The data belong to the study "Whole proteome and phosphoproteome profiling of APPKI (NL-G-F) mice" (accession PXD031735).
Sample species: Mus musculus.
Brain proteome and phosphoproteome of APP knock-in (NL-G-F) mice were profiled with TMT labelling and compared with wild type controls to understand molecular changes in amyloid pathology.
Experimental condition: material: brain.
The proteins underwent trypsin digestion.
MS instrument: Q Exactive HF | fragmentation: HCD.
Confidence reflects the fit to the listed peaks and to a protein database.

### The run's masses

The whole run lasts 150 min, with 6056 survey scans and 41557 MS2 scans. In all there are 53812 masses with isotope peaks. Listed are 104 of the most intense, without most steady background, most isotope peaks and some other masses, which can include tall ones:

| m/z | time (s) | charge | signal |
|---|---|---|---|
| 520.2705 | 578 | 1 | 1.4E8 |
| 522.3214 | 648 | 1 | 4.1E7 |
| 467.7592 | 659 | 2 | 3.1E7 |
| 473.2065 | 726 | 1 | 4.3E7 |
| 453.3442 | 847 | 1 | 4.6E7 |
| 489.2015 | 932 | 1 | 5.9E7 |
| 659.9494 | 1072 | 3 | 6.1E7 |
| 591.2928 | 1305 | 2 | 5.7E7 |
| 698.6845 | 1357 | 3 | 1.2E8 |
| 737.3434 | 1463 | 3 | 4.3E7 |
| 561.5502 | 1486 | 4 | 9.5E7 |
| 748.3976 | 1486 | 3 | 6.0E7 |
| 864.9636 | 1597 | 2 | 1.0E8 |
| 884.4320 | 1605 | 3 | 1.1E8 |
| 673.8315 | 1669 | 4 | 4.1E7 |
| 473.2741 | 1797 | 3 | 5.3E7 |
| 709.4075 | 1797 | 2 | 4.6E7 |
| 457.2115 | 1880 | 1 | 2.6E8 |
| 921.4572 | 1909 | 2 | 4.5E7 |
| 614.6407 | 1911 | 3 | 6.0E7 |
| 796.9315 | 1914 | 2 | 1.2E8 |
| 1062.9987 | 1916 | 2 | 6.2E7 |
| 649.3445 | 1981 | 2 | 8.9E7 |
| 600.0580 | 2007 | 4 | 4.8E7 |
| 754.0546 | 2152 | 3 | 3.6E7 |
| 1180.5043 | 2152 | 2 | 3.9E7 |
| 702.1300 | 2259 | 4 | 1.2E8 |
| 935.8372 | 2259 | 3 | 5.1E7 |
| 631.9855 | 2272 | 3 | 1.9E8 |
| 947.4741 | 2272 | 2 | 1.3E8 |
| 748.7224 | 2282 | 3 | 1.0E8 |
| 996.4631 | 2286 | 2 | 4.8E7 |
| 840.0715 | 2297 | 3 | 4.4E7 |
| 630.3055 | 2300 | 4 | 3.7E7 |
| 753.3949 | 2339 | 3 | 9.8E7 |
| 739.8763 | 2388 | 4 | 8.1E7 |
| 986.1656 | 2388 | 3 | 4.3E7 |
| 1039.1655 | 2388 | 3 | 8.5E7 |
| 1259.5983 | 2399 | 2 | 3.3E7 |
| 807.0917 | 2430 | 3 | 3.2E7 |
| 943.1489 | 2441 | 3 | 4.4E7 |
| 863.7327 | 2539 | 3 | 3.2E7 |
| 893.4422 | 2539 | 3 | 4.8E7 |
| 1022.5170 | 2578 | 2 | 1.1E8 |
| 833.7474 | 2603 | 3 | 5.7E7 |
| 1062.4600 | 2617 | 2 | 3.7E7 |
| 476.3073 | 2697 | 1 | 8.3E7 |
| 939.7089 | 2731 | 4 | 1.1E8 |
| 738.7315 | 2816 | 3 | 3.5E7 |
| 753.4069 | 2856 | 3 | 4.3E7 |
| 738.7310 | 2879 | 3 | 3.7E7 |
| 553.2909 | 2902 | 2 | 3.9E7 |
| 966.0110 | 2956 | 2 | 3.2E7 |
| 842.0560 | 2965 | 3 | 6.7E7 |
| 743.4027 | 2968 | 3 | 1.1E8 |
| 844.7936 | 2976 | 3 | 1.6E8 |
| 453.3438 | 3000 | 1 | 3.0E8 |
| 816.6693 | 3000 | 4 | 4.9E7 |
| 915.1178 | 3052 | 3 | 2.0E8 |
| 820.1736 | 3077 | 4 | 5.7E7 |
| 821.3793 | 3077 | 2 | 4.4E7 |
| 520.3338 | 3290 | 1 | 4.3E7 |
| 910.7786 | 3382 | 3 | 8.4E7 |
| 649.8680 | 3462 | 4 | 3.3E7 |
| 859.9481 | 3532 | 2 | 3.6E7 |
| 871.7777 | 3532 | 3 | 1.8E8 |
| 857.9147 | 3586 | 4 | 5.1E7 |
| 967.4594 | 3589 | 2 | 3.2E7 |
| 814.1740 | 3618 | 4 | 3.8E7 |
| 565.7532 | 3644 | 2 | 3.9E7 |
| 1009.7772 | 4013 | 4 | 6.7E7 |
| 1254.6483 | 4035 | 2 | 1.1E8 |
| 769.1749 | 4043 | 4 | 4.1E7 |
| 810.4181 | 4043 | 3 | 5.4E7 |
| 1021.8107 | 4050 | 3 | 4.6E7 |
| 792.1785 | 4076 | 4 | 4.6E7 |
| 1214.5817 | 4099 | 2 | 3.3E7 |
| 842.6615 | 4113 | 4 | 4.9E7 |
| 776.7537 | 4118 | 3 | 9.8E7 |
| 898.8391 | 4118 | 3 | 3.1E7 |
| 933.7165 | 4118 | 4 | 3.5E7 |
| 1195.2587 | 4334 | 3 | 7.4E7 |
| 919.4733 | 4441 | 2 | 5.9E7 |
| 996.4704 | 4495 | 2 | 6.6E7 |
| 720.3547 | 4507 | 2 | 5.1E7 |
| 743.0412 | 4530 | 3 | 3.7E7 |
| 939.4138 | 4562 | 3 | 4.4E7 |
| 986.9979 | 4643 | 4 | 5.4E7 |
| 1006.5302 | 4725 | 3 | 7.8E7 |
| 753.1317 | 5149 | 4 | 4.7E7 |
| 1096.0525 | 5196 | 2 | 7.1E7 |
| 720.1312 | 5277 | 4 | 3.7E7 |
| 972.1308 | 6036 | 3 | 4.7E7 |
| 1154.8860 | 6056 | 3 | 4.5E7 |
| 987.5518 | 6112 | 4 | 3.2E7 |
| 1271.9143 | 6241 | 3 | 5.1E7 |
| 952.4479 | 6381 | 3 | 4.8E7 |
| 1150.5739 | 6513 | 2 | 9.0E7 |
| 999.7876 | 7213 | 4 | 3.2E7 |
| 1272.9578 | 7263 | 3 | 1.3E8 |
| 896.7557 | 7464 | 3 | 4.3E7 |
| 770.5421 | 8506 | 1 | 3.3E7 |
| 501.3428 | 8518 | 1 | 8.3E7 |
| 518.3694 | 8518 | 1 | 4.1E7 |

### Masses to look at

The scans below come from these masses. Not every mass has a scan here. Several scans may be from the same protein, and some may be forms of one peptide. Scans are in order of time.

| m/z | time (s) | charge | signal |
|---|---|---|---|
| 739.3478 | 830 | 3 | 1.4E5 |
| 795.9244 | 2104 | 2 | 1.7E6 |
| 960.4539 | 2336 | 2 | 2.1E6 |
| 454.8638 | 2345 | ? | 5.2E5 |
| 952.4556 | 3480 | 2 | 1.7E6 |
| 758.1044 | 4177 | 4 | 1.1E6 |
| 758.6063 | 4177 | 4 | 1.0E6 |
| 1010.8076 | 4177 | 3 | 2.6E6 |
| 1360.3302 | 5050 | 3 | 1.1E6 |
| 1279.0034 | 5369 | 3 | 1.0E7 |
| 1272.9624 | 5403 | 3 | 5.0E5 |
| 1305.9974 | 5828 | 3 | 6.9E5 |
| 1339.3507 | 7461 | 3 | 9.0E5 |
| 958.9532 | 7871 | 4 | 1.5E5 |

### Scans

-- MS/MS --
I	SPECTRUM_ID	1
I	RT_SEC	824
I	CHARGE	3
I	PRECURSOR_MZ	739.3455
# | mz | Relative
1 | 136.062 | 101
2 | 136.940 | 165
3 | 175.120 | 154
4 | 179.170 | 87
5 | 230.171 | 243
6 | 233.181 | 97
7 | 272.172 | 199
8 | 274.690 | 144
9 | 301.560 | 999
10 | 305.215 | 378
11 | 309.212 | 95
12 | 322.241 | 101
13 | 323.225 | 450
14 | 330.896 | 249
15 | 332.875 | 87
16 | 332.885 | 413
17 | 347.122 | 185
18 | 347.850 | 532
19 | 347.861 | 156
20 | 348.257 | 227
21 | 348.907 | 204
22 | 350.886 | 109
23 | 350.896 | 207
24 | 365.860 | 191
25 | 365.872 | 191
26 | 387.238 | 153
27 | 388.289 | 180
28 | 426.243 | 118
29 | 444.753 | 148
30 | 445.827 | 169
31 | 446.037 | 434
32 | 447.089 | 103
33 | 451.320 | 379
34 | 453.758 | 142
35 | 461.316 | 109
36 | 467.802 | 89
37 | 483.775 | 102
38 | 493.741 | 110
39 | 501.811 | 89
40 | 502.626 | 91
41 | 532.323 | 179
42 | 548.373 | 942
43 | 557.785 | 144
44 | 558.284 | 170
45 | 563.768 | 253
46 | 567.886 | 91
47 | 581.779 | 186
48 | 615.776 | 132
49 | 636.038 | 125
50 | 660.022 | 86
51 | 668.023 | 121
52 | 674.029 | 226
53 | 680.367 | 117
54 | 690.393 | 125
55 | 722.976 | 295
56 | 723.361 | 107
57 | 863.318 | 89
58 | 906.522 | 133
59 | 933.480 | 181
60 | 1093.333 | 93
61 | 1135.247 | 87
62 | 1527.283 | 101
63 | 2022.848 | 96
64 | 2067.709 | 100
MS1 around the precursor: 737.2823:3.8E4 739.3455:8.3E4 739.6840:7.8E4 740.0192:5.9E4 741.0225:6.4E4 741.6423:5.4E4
Possible peptides:
1. (tmtpro)-RRS(ph)S(ph)DEDATGEPK(tmtpro) (40%)
2. (tmtpro)-RRSS(ph)DEDAT(ph)GEPK(tmtpro) (40%)
3. (tmtpro)-RRS(ph)SDEDAT(ph)GEPK(tmtpro) (10%)
The site of the modification is ambiguous.
Protein: DNA-directed RNA polymerase III subunit RPC3 (Polr3c, Q9D483)
Ions assigned under the best match: 548.37: y2 | 451.32: y1 | 305.22: cleaved tag | 274.69: y2²⁺ | 906.52: y6 | 461.32: b1 | 309.21: b2²⁺

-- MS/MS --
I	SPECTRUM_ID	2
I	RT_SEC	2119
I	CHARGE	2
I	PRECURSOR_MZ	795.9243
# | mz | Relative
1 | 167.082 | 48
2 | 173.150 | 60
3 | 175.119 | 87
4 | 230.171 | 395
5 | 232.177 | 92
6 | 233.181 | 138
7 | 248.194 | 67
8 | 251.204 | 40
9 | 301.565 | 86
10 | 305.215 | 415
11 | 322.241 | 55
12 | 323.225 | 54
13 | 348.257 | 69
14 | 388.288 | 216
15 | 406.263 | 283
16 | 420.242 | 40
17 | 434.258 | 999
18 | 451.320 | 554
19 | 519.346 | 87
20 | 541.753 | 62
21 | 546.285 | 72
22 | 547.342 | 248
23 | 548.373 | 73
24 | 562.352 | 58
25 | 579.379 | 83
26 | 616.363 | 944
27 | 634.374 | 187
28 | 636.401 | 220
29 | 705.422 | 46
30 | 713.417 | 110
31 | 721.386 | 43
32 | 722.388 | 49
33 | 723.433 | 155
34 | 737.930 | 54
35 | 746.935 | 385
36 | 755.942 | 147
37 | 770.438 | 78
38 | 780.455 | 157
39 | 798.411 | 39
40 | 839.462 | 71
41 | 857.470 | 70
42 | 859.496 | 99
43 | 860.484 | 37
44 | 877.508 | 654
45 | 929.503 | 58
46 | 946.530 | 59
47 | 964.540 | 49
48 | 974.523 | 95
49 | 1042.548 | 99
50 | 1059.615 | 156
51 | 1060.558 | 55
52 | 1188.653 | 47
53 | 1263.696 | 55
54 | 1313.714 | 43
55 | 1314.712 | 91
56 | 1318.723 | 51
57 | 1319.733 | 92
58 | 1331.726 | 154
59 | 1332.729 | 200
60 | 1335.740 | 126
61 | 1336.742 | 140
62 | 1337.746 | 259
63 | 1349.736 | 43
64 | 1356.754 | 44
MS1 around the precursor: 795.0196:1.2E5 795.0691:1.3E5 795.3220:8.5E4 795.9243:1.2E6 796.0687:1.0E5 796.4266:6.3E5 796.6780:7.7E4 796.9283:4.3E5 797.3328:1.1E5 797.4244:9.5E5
Possible peptides:
1. (tmtpro)-ELS(ph)PGSGQK(tmtpro) (99%)
Protein: Rho GTPase-activating protein 44 (Arhgap44, Q5SSM3)
Ions assigned: 434.26: b1 | 616.36: b3-H3PO4 | 877.51: y6 | 451.32: y1 | 305.22: cleaved tag | 746.94: p-H3PO4²⁺ | 406.26: a1 | 547.34: b2 | 636.40: y3 | 780.46: y5 | 1059.62: y8-H3PO4 | 723.43: y4 | 713.42: b4-H3PO4 | 1042.55: b8-H3PO4 | 859.50: y6-H2O | 519.35: a2 | 579.38: y2 | 770.44: b5-H3PO4 | 857.47: b6-H3PO4 | 946.53: y7-H3PO4 | 562.35: y2-NH3 | 705.42: y4-H2O | 860.48: y6-NH3

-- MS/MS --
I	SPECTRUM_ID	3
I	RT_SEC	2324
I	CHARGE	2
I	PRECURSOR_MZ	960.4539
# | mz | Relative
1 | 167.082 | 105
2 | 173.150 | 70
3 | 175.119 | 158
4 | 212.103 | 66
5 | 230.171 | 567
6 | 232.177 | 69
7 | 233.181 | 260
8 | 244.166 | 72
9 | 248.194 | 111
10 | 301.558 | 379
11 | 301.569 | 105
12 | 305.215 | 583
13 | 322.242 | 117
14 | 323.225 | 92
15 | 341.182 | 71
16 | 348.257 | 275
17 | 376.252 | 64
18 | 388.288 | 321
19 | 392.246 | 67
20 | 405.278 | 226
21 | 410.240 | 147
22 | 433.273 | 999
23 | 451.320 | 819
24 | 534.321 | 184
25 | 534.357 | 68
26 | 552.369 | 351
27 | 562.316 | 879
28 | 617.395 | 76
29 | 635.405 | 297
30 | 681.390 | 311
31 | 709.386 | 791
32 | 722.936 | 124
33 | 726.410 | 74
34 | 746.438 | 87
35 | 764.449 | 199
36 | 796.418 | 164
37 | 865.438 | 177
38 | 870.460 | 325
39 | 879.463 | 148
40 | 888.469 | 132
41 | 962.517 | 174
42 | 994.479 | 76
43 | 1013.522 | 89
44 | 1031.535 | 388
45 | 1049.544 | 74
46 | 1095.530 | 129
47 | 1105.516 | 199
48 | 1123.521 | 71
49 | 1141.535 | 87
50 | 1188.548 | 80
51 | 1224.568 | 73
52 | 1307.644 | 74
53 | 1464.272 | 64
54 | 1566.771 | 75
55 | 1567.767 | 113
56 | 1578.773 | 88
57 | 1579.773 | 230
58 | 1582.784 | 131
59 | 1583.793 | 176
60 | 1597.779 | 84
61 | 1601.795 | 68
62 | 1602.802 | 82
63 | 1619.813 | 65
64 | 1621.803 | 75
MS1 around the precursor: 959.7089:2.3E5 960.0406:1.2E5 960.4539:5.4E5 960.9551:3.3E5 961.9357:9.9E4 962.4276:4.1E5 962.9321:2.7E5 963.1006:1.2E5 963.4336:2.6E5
Possible peptides:
1. (tmtpro)-QEFSS(ph)EEM(ox)TK(tmtpro) (60%)
2. (tmtpro)-QEFSSEEM(ox)T(ph)K(tmtpro) (40%)
The site of the modification is ambiguous.
Protein: Vascular cell adhesion protein 1 (Vcam1, P29533)
Ions assigned under the best match: 433.27: b1 | 562.32: b2 | 451.32: y1 | 709.39: b3 | 305.22: cleaved tag | 552.37: y2 | 681.39: a3 | 635.41: y3-CH4SO | 405.28: a1 | 764.45: y4-CH4SO | 534.32: a2 | 865.44: b5-H3PO4 | 796.42: b4 | 994.48: b6-H3PO4 | 1123.52: b7-H3PO4 | 534.36: y2-H2O

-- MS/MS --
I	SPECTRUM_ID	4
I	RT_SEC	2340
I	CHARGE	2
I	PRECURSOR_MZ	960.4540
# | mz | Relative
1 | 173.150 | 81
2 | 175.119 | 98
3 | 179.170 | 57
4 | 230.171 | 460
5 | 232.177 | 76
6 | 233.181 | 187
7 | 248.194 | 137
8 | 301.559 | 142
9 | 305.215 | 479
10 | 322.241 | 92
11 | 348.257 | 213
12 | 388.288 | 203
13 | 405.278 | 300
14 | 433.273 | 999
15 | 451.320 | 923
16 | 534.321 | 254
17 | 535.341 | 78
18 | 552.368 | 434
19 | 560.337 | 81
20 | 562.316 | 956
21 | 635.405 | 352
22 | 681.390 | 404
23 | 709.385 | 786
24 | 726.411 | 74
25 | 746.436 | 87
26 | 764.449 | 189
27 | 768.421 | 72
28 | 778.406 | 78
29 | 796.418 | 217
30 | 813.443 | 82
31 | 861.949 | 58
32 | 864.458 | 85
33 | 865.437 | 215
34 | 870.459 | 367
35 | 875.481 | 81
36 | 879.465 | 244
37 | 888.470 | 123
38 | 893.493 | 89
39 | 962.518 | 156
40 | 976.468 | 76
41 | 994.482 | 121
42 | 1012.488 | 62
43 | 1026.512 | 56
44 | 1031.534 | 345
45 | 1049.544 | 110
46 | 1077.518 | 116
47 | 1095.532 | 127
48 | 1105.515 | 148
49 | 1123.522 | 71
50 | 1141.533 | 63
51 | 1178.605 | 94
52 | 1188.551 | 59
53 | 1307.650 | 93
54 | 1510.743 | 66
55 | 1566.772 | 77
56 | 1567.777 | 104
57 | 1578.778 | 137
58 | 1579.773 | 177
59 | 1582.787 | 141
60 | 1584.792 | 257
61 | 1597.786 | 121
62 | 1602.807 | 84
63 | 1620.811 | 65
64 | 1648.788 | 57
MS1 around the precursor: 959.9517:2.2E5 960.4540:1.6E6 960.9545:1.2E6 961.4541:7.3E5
Possible peptides:
1. (tmtpro)-QEFSSEEM(ox)T(ph)K(tmtpro) (70%)
2. (tmtpro)-QEFSS(ph)EEM(ox)TK(tmtpro) (25%)
The site of the modification is ambiguous.
Protein: Vascular cell adhesion protein 1 (Vcam1, P29533)
Ions assigned under the best match: 433.27: b1 | 562.32: b2 | 451.32: y1 | 709.39: b3 | 305.22: cleaved tag | 681.39: a3 | 405.28: a1 | 534.32: a2 | 796.42: b4 | 865.44: b5-H2O | 994.48: b6-H2O | 778.41: b4-H2O | 768.42: a4 | 1123.52: b7-H2O | 1141.53: b7 | 1012.49: b6 | 1026.51: y6-H3PO4

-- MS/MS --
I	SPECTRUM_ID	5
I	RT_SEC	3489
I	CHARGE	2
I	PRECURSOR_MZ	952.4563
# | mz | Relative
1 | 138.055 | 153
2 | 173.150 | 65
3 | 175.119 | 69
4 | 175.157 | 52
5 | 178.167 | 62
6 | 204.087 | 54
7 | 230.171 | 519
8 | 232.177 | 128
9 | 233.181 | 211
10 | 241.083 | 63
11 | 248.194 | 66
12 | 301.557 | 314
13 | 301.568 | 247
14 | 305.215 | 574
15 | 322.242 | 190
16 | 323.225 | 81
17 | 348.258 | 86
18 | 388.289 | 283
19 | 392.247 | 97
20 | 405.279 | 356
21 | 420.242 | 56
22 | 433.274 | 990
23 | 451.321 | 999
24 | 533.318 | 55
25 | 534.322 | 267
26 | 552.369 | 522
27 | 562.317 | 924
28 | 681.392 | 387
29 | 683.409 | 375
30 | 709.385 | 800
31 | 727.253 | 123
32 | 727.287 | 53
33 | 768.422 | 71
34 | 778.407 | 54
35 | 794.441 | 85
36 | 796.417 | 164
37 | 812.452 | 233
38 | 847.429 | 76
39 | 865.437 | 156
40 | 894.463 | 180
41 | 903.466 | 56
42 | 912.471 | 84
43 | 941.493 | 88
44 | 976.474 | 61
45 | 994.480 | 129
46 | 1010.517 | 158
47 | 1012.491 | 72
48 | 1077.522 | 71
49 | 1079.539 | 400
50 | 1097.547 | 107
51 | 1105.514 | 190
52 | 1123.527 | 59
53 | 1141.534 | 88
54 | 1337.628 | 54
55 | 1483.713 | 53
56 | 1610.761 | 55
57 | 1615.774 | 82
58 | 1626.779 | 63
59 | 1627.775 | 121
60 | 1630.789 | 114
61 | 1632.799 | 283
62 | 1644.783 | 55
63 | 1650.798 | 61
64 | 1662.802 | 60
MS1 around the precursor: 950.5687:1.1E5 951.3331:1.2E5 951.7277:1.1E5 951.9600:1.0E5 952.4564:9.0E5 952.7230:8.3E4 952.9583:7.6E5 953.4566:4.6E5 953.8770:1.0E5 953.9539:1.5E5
Possible peptides:
1. (tmtpro)-QEFSS(ph)EEMTK(tmtpro) (99%)
Protein: Vascular cell adhesion protein 1 (Vcam1, P29533)
Ions assigned: 451.32: y1 | 433.27: b1 | 562.32: b2 | 709.39: b3 | 305.22: cleaved tag | 552.37: y2 | 681.39: a3 | 683.41: y3 | 405.28: a1 | 534.32: a2 | 812.45: y4 | 796.42: b4 | 1010.52: y6-H3PO4 | 865.44: b5-H3PO4 | 994.48: b6-H3PO4 | 1097.55: y7-H3PO4 | 941.49: y5 | 794.44: y4-H2O | 768.42: a4 | 1123.53: b7-H3PO4 | 903.47: p-H3PO4²⁺ | 778.41: b4-H2O

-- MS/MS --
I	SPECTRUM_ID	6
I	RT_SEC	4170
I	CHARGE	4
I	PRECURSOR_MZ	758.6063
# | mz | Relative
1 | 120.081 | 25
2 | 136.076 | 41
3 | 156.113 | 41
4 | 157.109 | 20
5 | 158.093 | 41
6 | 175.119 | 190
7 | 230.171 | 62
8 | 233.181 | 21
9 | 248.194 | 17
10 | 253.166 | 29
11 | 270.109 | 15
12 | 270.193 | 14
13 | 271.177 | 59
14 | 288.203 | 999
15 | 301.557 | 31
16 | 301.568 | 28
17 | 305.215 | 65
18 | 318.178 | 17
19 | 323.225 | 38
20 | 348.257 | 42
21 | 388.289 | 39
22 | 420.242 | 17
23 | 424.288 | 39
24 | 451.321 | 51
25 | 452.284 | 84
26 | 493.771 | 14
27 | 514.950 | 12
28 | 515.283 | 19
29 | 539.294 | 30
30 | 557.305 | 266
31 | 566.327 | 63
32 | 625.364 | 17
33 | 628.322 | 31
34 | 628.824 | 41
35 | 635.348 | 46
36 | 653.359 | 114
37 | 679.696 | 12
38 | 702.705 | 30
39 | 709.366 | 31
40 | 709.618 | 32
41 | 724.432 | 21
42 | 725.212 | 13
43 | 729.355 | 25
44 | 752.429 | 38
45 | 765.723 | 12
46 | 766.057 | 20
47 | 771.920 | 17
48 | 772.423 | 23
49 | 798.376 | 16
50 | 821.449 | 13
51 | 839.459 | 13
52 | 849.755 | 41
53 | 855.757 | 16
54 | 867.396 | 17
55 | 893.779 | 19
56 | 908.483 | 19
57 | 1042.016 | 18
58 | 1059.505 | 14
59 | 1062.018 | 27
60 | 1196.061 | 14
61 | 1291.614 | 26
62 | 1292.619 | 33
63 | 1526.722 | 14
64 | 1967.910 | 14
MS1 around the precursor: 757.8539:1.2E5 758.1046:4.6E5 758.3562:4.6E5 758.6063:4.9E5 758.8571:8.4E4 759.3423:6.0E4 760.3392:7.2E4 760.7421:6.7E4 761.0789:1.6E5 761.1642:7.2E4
Possible peptides:
1. (tmtpro)-FNSVSSYSDS(ph)RK(tmtpro)SS(ph)GDGPDLR as its M+2 isotope (30%)
2. (tmtpro)-FNSVSSYSDSRK(tmtpro)S(ph)S(ph)GDGPDLR as its M+2 isotope (30%)
3. (tmtpro)-FNSVSSYSDS(ph)RK(tmtpro)S(ph)SGDGPDLR as its M+2 isotope (10%)
4. (tmtpro)-FNSVSS(ph)YSDSRK(tmtpro)SS(ph)GDGPDLR as its M+2 isotope (5%)
The site of the modification is ambiguous.
Protein: Nitric oxide synthase 1 (Nos1, Q9Z0J4), if the peptide is right
Ions assigned under the best match: 288.20: y2 | 557.31: y5 | 175.12: y1 | 653.36: b3 | 452.28: b1 | 305.22: cleaved tag | 566.33: b2 | 271.18: y2-NH3 | 635.35: b3-H2O | 136.08: Imm-Y | 158.09: y1-NH3 | 424.29: a1 | 752.43: b4 | 1292.62: b9 isotope | 539.29: y5-H2O | 1291.61: b9 | 729.36: y7 | 120.08: Imm-F | 724.43: a4 | 157.11: y1-H2O | 908.48: b6-H2O | 625.36: a3 | 798.38: y8-H3PO4 | 270.11: internal DGP | 270.19: y2-H2O | 839.46: b5 | 821.45: b5-H2O

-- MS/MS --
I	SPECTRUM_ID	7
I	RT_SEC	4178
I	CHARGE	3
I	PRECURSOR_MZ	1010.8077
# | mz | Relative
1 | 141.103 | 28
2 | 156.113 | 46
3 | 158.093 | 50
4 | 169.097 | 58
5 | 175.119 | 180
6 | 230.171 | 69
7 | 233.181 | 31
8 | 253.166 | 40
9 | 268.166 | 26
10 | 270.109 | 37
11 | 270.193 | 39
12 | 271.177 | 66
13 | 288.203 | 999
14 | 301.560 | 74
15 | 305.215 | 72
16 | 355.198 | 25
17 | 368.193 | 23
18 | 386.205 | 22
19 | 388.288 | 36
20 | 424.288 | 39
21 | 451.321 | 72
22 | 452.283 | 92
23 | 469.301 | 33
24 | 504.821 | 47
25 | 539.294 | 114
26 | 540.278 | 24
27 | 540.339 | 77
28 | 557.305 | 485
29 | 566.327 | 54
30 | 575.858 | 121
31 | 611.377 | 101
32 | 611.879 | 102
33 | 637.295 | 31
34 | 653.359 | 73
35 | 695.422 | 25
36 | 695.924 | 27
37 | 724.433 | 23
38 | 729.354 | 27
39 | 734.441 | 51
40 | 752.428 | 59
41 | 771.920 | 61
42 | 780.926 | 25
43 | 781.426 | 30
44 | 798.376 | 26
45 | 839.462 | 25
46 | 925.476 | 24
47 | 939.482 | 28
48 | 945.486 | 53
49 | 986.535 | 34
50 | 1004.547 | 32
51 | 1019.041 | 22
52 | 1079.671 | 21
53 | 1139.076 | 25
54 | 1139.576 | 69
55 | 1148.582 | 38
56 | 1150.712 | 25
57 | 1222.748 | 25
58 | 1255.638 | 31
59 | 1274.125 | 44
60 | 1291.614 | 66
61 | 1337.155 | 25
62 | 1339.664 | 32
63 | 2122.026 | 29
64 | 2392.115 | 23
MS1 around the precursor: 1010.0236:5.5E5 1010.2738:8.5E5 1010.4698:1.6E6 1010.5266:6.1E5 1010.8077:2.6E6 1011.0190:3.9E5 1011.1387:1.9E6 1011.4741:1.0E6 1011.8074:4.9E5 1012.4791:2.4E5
Possible peptides:
1. (tmtpro)-FNSVSS(ph)YSDSRK(tmtpro)SS(ph)GDGPDLR as its M+1 isotope (20%)
2. (tmtpro)-FNSVSSY(ph)SDSRK(tmtpro)SS(ph)GDGPDLR as its M+1 isotope (15%)
3. (tmtpro)-FNSVSSYS(ph)DSRK(tmtpro)SS(ph)GDGPDLR as its M+1 isotope (15%)
4. (tmtpro)-FNSVSSYSDSRK(tmtpro)S(ph)S(ph)GDGPDLR as its M+1 isotope (10%)
The site of the modification is ambiguous.
Protein: Nitric oxide synthase 1 (Nos1, Q9Z0J4), if the peptide is right
Ions assigned under the best match: 288.20: y2 | 557.31: y5 | 175.12: y1 | 539.29: y5-H2O | 452.28: b1 | 653.36: b3 | 305.22: cleaved tag | 271.18: y2-NH3 | 752.43: b4 | 566.33: b2 | 158.09: y1-NH3 | 424.29: a1 | 270.19: y2-H2O | 270.11: internal DGP | 781.43: y12-H3PO4²⁺ isotope | 729.35: y7 | 798.38: y8-H3PO4 | 839.46: b5 | 780.93: y12-H3PO4²⁺ | 540.28: y5-NH3 | 724.43: a4 | 386.21: y3-NH3

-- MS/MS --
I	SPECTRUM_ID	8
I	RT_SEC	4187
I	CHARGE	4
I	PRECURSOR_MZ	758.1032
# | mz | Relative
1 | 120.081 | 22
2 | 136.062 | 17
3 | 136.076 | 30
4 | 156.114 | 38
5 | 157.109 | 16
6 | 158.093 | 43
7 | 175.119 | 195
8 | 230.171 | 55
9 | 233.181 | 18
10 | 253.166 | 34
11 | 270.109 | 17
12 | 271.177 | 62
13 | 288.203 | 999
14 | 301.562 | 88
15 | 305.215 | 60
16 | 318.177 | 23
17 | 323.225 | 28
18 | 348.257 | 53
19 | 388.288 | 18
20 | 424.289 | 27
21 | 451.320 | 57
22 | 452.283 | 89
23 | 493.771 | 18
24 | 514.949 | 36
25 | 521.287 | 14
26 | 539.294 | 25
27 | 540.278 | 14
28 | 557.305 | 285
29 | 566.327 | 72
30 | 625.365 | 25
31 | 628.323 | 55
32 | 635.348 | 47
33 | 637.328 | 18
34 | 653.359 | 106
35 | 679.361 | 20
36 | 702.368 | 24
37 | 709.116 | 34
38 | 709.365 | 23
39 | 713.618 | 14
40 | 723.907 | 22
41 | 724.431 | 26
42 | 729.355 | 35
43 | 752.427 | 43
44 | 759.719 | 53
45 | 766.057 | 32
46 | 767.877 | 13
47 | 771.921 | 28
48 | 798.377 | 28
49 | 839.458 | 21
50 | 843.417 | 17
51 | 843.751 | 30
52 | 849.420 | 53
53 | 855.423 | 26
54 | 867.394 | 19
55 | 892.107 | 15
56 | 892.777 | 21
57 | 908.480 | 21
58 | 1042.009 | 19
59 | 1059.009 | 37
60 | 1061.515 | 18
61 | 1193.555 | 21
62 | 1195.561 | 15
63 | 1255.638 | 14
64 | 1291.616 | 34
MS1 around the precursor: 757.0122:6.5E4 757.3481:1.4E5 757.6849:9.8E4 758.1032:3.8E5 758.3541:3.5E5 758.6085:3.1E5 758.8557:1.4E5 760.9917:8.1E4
Possible peptides:
1. (tmtpro)-FNSVSSYSDSRK(tmtpro)S(ph)S(ph)GDGPDLR (55%)
2. (tmtpro)-FNSVSSYSDS(ph)RK(tmtpro)SS(ph)GDGPDLR (20%)
3. (tmtpro)-FNSVSS(ph)YSDSRK(tmtpro)SS(ph)GDGPDLR (5%)
4. (tmtpro)-FNSVSSYSDS(ph)RK(tmtpro)S(ph)SGDGPDLR (5%)
The site of the modification is ambiguous.
Protein: Nitric oxide synthase 1 (Nos1, Q9Z0J4)
Ions assigned under the best match: 288.20: y2 | 557.31: y5 | 175.12: y1 | 653.36: b3 | 452.28: b1 | 566.33: b2 | 271.18: y2-NH3 | 305.22: cleaved tag | 635.35: b3-H2O | 158.09: y1-NH3 | 752.43: b4 | 1059.01: b13-NH3²⁺ | 729.36: y7 | 1291.62: b9 | 136.08: Imm-Y | 798.38: y8-H3PO4 | 424.29: a1 | 724.43: a4 | 539.29: y5-H2O | 625.37: a3 | 120.08: Imm-F | 908.48: b6-H2O | 839.46: b5 | 270.11: internal DGP | 157.11: y1-H2O | 540.28: y5-NH3 | 767.88: b11²⁺

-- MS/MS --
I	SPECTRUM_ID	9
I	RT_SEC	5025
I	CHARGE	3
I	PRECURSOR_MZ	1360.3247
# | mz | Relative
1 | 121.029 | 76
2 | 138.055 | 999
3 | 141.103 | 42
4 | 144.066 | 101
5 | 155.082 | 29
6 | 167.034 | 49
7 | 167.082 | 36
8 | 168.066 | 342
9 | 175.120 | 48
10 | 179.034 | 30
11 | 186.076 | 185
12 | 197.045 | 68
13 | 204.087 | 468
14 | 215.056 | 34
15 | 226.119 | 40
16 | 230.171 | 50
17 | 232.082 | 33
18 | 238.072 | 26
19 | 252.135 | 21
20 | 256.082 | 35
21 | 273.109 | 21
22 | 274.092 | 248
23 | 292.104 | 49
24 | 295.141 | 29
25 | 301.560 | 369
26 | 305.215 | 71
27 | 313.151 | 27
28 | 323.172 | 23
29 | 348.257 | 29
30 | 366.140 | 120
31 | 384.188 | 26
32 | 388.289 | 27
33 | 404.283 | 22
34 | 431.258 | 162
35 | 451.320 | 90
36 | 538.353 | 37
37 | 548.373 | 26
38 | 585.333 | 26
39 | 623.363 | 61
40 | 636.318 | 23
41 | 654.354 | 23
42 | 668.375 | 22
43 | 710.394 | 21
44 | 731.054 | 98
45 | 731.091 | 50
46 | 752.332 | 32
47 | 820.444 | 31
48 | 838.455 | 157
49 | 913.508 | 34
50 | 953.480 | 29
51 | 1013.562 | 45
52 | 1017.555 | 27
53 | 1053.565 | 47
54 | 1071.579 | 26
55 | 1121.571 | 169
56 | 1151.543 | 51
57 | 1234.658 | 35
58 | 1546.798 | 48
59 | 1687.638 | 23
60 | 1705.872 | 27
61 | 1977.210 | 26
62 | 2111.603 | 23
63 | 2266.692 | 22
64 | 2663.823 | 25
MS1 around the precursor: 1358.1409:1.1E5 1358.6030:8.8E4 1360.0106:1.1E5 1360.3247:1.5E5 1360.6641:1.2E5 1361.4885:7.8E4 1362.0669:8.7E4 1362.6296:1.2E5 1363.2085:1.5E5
Possible peptides:
1. [+304.2071]-GS[+79.9663]PGSIQGTPC[+58.0055]PGTQLGPQPAASPSQLPADQSPHTLR as its M+1 isotope (45%)
2. [+304.2071]-GS[+79.9663]PGSIQGTPC[+58.0055]PGTQ[+0.9840]LGPQPAASPSQLPADQSPHTLR (25%)
3. [+304.2071]-GS[+79.9663]PGSIQGTPC[+58.0055]PGTQLGPQ[+0.9840]PAASPSQLPADQSPHTLR (20%)
Either deamidation, or the instrument picked a heavier isotope.
Protein: Rho GTPase-activating protein 44 (Arhgap44, Q5SSM3)
Ions assigned under the best match: 1121.57: y10 | 431.26: b2-H3PO4 | 838.46: y7 | 305.22: cleaved tag | 623.36: y5 | 1151.54: b9-H2O | 175.12: y1 | 1546.80: y14 | 1234.66: y11 | 913.51: b7-H3PO4 | 752.33: b5-H2O | 820.44: y7-H2O | 953.48: y8 | 585.33: b4-H3PO4 | 1071.58: b9-H3PO4 | 710.39: y6

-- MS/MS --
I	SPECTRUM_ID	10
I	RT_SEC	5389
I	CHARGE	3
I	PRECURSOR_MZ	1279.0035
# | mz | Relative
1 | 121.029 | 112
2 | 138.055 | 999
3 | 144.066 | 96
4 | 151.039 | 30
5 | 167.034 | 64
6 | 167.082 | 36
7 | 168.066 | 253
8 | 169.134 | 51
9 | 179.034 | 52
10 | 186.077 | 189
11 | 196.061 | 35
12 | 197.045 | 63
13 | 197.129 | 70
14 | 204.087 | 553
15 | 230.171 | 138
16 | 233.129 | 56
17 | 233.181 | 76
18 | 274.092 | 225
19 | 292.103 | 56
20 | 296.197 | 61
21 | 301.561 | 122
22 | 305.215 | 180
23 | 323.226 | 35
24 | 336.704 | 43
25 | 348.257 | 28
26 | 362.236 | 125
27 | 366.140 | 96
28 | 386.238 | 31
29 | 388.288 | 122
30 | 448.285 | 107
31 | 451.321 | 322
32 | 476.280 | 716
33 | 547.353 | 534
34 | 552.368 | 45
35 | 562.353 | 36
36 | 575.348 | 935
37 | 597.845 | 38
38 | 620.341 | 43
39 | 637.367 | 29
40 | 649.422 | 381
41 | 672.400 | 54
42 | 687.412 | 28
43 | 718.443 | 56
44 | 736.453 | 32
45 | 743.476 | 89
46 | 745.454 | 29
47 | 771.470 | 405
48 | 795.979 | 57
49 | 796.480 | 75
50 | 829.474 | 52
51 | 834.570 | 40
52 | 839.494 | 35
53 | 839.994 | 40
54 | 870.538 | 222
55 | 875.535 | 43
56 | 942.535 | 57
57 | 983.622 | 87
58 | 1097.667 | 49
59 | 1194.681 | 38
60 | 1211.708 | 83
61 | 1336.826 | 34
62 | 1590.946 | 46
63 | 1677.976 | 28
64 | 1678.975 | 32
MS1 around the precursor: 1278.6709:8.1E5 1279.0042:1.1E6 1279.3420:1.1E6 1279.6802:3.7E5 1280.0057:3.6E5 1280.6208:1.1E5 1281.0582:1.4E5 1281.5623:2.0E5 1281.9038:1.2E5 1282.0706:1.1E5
Possible peptides:
1. (tmtpro)-GNVPVVLNNPYSENEQSPASGK(tmtpro)QS(ph)PTK(tmtpro) as its M+1 isotope (55%)
2. (tmtpro)-GNVPVVLNNPYSENEQSPAS(ph)GK(tmtpro)QSPTK(tmtpro) as its M+1 isotope (40%)
The site of the modification is ambiguous.
Protein: Nitric oxide synthase 1 (Nos1, Q9Z0J4)
Ions assigned under the best match: 575.35: b3 | 476.28: b2 | 547.35: a3 | 771.47: b5 | 649.42: y3 | 451.32: y1 | 870.54: b6 | 305.22: cleaved tag | 362.24: b1 | 448.29: a2 | 743.48: a5 | 983.62: b7 | 1211.71: b9 | 796.48: y10-H3PO4²⁺ isotope | 197.13: internal VP | 296.20: internal VPV | 795.98: y10-H3PO4²⁺ | 718.44: y4-H3PO4 | 672.40: b4 | 169.13: internal VP-CO | 1097.67: b8 | 1590.95: y10-H3PO4 | 552.37: y2 | 839.99: y11-H3PO4²⁺ isotope | 1194.68: b9-NH3 | 839.49: y11-H3PO4²⁺ | 1678.98: y11-H3PO4 isotope | 745.45: internal PASGK(tmtpro) | 637.37: internal PVVLNN | 1677.98: y11-H3PO4

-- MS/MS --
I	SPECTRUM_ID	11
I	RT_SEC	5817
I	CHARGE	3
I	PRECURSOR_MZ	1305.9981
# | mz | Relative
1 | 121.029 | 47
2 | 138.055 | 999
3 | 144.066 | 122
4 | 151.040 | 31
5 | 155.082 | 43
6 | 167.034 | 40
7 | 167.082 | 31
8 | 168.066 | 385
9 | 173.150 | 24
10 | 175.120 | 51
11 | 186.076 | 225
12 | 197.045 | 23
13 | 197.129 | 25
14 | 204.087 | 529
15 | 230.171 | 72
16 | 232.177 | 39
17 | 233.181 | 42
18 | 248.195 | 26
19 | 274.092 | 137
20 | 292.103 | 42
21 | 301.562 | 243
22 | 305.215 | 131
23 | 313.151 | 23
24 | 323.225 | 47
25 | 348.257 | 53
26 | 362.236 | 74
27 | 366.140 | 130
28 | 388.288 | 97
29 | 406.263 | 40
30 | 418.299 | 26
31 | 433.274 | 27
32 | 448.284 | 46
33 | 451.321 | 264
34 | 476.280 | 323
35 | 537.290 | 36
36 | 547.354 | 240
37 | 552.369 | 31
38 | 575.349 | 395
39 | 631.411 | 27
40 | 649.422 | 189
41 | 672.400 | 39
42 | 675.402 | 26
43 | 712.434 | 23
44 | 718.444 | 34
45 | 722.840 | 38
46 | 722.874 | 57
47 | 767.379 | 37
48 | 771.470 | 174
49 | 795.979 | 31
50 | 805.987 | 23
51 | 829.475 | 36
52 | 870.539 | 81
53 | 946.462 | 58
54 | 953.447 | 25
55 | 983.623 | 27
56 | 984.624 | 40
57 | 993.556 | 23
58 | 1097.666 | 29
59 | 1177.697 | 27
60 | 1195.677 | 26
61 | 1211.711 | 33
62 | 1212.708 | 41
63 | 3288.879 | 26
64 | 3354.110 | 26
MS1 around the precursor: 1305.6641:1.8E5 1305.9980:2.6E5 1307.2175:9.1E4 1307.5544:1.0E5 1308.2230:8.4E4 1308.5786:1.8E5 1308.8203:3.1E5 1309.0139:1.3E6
Possible peptides:
1. (tmtpro)-GNVPVVLNNPYSENEQS(ph)PASGK(tmtpro)QS(ph)PTK(tmtpro) as its M+2 isotope (60%)
2. (tmtpro)-GNVPVVLNNPYS(ph)ENEQSPASGK(tmtpro)QS(ph)PTK(tmtpro) as its M+2 isotope (15%)
3. (tmtpro)-GNVPVVLNNPY(ph)SENEQSPASGK(tmtpro)QS(ph)PTK(tmtpro) as its M+2 isotope (15%)
The site of the modification is ambiguous.
Protein: Nitric oxide synthase 1 (Nos1, Q9Z0J4)
Ions assigned under the best match: 575.35: b3 | 476.28: b2 | 451.32: y1 | 547.35: a3 | 649.42: y3 | 771.47: b5 | 305.22: cleaved tag | 870.54: b6 | 362.24: b1 | 448.28: a2 | 1212.71: b9 isotope | 984.62: b7 isotope | 672.40: b4 | 718.44: y4-H3PO4 | 1211.71: b9 | 795.98: y10-H3PO4²⁺ | 552.37: y2 | 1097.67: b8 | 631.41: y3-H2O | 983.62: b7 | 313.15: internal PASG

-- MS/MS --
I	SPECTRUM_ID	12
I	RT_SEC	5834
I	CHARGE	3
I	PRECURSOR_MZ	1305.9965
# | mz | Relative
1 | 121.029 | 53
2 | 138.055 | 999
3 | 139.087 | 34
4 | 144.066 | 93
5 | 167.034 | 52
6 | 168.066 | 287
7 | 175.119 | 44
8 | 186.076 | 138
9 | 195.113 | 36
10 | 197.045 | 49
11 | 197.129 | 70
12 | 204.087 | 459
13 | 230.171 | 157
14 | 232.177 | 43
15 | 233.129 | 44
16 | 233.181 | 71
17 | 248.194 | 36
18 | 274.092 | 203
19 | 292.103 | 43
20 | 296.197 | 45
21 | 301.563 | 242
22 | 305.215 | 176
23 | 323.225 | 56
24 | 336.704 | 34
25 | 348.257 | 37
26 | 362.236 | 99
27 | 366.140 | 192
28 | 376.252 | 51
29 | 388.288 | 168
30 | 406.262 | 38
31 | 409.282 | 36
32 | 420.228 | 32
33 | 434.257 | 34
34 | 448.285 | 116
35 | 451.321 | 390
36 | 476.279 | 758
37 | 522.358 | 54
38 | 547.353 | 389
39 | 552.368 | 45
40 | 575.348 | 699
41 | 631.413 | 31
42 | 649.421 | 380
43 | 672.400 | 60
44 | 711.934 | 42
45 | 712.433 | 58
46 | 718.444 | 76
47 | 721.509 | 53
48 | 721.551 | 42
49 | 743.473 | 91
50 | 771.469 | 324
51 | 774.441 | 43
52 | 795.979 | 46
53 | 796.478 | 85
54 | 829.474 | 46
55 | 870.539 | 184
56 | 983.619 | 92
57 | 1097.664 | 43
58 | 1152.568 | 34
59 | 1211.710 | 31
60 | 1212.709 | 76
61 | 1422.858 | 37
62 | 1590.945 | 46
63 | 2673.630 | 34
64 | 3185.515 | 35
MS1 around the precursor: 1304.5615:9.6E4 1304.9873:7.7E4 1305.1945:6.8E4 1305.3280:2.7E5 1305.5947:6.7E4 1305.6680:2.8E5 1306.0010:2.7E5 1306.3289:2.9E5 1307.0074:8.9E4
Possible peptides:
1. (tmtpro)-GNVPVVLNNPYSENEQS(ph)PASGK(tmtpro)QS(ph)PTK(tmtpro) as its M+2 isotope (75%)
2. (tmtpro)-GNVPVVLNNPYS(ph)ENEQSPASGK(tmtpro)QS(ph)PTK(tmtpro) as its M+2 isotope (10%)
3. (tmtpro)-GNVPVVLNNPY(ph)SENEQSPASGK(tmtpro)QS(ph)PTK(tmtpro) as its M+2 isotope (10%)
The site of the modification is ambiguous.
Protein: Nitric oxide synthase 1 (Nos1, Q9Z0J4)
Ions assigned under the best match: 476.28: b2 | 575.35: b3 | 451.32: y1 | 547.35: a3 | 649.42: y3 | 771.47: b5 | 870.54: b6 | 305.22: cleaved tag | 448.29: a2 | 362.24: b1 | 983.62: b7 | 743.47: a5 | 796.48: y10-H3PO4²⁺ isotope | 718.44: y4-H3PO4 | 1212.71: b9 isotope | 197.13: internal VP | 672.40: b4 | 712.43: y8-H3PO4²⁺ isotope | 1590.95: y10-H3PO4 | 795.98: y10-H3PO4²⁺ | 552.37: y2 | 296.20: internal VPV | 1097.66: b8 | 711.93: y8-H3PO4²⁺ | 1422.86: y8-H3PO4 | 409.28: internal PVVL | 1211.71: b9 | 631.41: y3-H2O

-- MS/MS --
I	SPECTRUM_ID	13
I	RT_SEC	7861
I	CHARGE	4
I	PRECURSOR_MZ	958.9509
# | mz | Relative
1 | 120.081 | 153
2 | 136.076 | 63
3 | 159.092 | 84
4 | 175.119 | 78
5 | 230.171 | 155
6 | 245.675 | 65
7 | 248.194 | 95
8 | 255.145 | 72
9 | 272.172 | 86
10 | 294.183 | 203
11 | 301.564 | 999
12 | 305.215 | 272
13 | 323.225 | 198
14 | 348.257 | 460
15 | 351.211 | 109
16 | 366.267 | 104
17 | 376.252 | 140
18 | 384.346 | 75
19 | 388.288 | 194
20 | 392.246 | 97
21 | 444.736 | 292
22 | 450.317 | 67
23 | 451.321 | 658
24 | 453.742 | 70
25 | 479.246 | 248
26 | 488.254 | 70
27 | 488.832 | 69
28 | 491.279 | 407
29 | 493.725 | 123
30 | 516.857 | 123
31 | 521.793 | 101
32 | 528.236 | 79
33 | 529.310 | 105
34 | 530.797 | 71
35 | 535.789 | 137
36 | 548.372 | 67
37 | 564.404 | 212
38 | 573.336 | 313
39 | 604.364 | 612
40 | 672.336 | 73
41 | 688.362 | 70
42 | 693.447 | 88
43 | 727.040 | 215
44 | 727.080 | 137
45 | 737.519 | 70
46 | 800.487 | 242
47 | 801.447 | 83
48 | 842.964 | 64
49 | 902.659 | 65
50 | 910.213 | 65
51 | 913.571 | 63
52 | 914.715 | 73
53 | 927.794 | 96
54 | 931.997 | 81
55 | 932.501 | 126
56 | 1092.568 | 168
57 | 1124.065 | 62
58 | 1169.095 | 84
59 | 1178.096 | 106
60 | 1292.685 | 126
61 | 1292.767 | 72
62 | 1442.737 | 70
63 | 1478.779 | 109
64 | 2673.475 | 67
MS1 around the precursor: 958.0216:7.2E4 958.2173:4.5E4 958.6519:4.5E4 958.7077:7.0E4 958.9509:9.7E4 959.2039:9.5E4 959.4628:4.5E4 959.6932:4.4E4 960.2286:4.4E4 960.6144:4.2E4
Possible peptides:
1. (tmtpro)-RGS(ph)WDS(ph)LPDTSSTDRLDSVSIGSFLDTVTPR as its M+1 isotope (40%)
2. (tmtpro)-RGS(ph)WDSLPDTS(ph)STDRLDSVSIGSFLDTVTPR as its M+1 isotope (15%)
3. (tmtpro)-RGS(ph)WDSLPDTSS(ph)TDRLDSVSIGSFLDTVTPR as its M+1 isotope (15%)
4. (tmtpro)-RGS(ph)WDSLPDT(ph)SSTDRLDSVSIGSFLDTVTPR as its M+1 isotope (15%)
The site of the modification is ambiguous.
Protein: Leucine rich adaptor protein 1 (Lurap1, Q9D6I9), if the peptide is right
Ions assigned under the best match: 573.34: y5 | 444.74: b5-H3PO4²⁺ | 305.22: cleaved tag | 294.18: b3-H3PO4²⁺ | 1092.57: y10 | 120.08: Imm-F | 932.50: y17²⁺ isotope | 1292.69: y12 | 493.73: b5²⁺ | 1478.78: y14 | 272.17: y2 | 159.09: Imm-W | 801.45: y7 | 932.00: y17²⁺ | 528.24: b6-H3PO4²⁺ | 175.12: y1 | 255.15: y2-NH3 | 688.36: y6

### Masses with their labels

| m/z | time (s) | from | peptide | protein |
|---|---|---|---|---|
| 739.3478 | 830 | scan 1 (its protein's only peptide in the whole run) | (tmtpro)-RRS(ph)S(ph)DEDATGEPK(tmtpro) (site uncertain) | Polr3c (rests on one peptide) |
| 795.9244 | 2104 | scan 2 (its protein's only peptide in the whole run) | (tmtpro)-ELS(ph)PGSGQK(tmtpro) | Arhgap44 (rests on one peptide) |
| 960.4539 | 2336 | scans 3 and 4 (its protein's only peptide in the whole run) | (tmtpro)-QEFSSEEM(ox)T(ph)K(tmtpro) (site uncertain) | Vcam1 (rests on one peptide) |
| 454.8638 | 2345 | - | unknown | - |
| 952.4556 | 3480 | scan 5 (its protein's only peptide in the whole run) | (tmtpro)-QEFSS(ph)EEMTK(tmtpro) | Vcam1 (rests on one peptide) |
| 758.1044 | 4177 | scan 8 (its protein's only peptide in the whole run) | (tmtpro)-FNSVSSYSDSRK(tmtpro)S(ph)S(ph)GDGPDLR (site uncertain) | Nos1 (rests on one peptide) |
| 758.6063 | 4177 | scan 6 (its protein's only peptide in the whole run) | (tmtpro)-FNSVSSYSDS(ph)RK(tmtpro)SS(ph)GDGPDLR as its M+2 isotope (only a guess) | Nos1, if the peptide is right (rests on one peptide) |
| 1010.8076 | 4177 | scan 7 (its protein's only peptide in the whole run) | (tmtpro)-FNSVSS(ph)YSDSRK(tmtpro)SS(ph)GDGPDLR as its M+1 isotope (only a guess) | Nos1, if the peptide is right (rests on one peptide) |
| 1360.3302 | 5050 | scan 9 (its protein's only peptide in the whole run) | [+304.2071]-GS[+79.9663]PGSIQGTPC[+58.0055]PGTQLGPQPAASPSQLPADQSPHTLR as its M+1 isotope (uncertain) | Arhgap44 (rests on one peptide) |
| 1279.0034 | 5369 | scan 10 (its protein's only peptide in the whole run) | (tmtpro)-GNVPVVLNNPYSENEQSPASGK(tmtpro)QS(ph)PTK(tmtpro) as its M+1 isotope (site uncertain) | Nos1 (rests on one peptide) |
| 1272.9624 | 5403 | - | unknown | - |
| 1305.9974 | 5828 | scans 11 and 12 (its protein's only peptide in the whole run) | (tmtpro)-GNVPVVLNNPYSENEQS(ph)PASGK(tmtpro)QS(ph)PTK(tmtpro) as its M+2 isotope (site uncertain) | Nos1 (rests on one peptide) |
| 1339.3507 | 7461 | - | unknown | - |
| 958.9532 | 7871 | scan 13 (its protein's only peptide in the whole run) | (tmtpro)-RGS(ph)WDS(ph)LPDTSSTDRLDSVSIGSFLDTVTPR as its M+1 isotope (only a guess) | Lurap1, if the peptide is right (rests on one peptide) |

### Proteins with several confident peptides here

- Scans 2 and 9: 2 peptides of Rho GTPase-activating protein 44 (Arhgap44, Q5SSM3). These scans cover residues 596-641 of its 814 residues.
- Scans 8, 10, 11 and 12: 2 peptides of Nitric oxide synthase 1 (Nos1, Q9Z0J4). These scans cover residues 264-290 and 845-865 of its 1429 residues. Scans 6 and 7 may belong here too.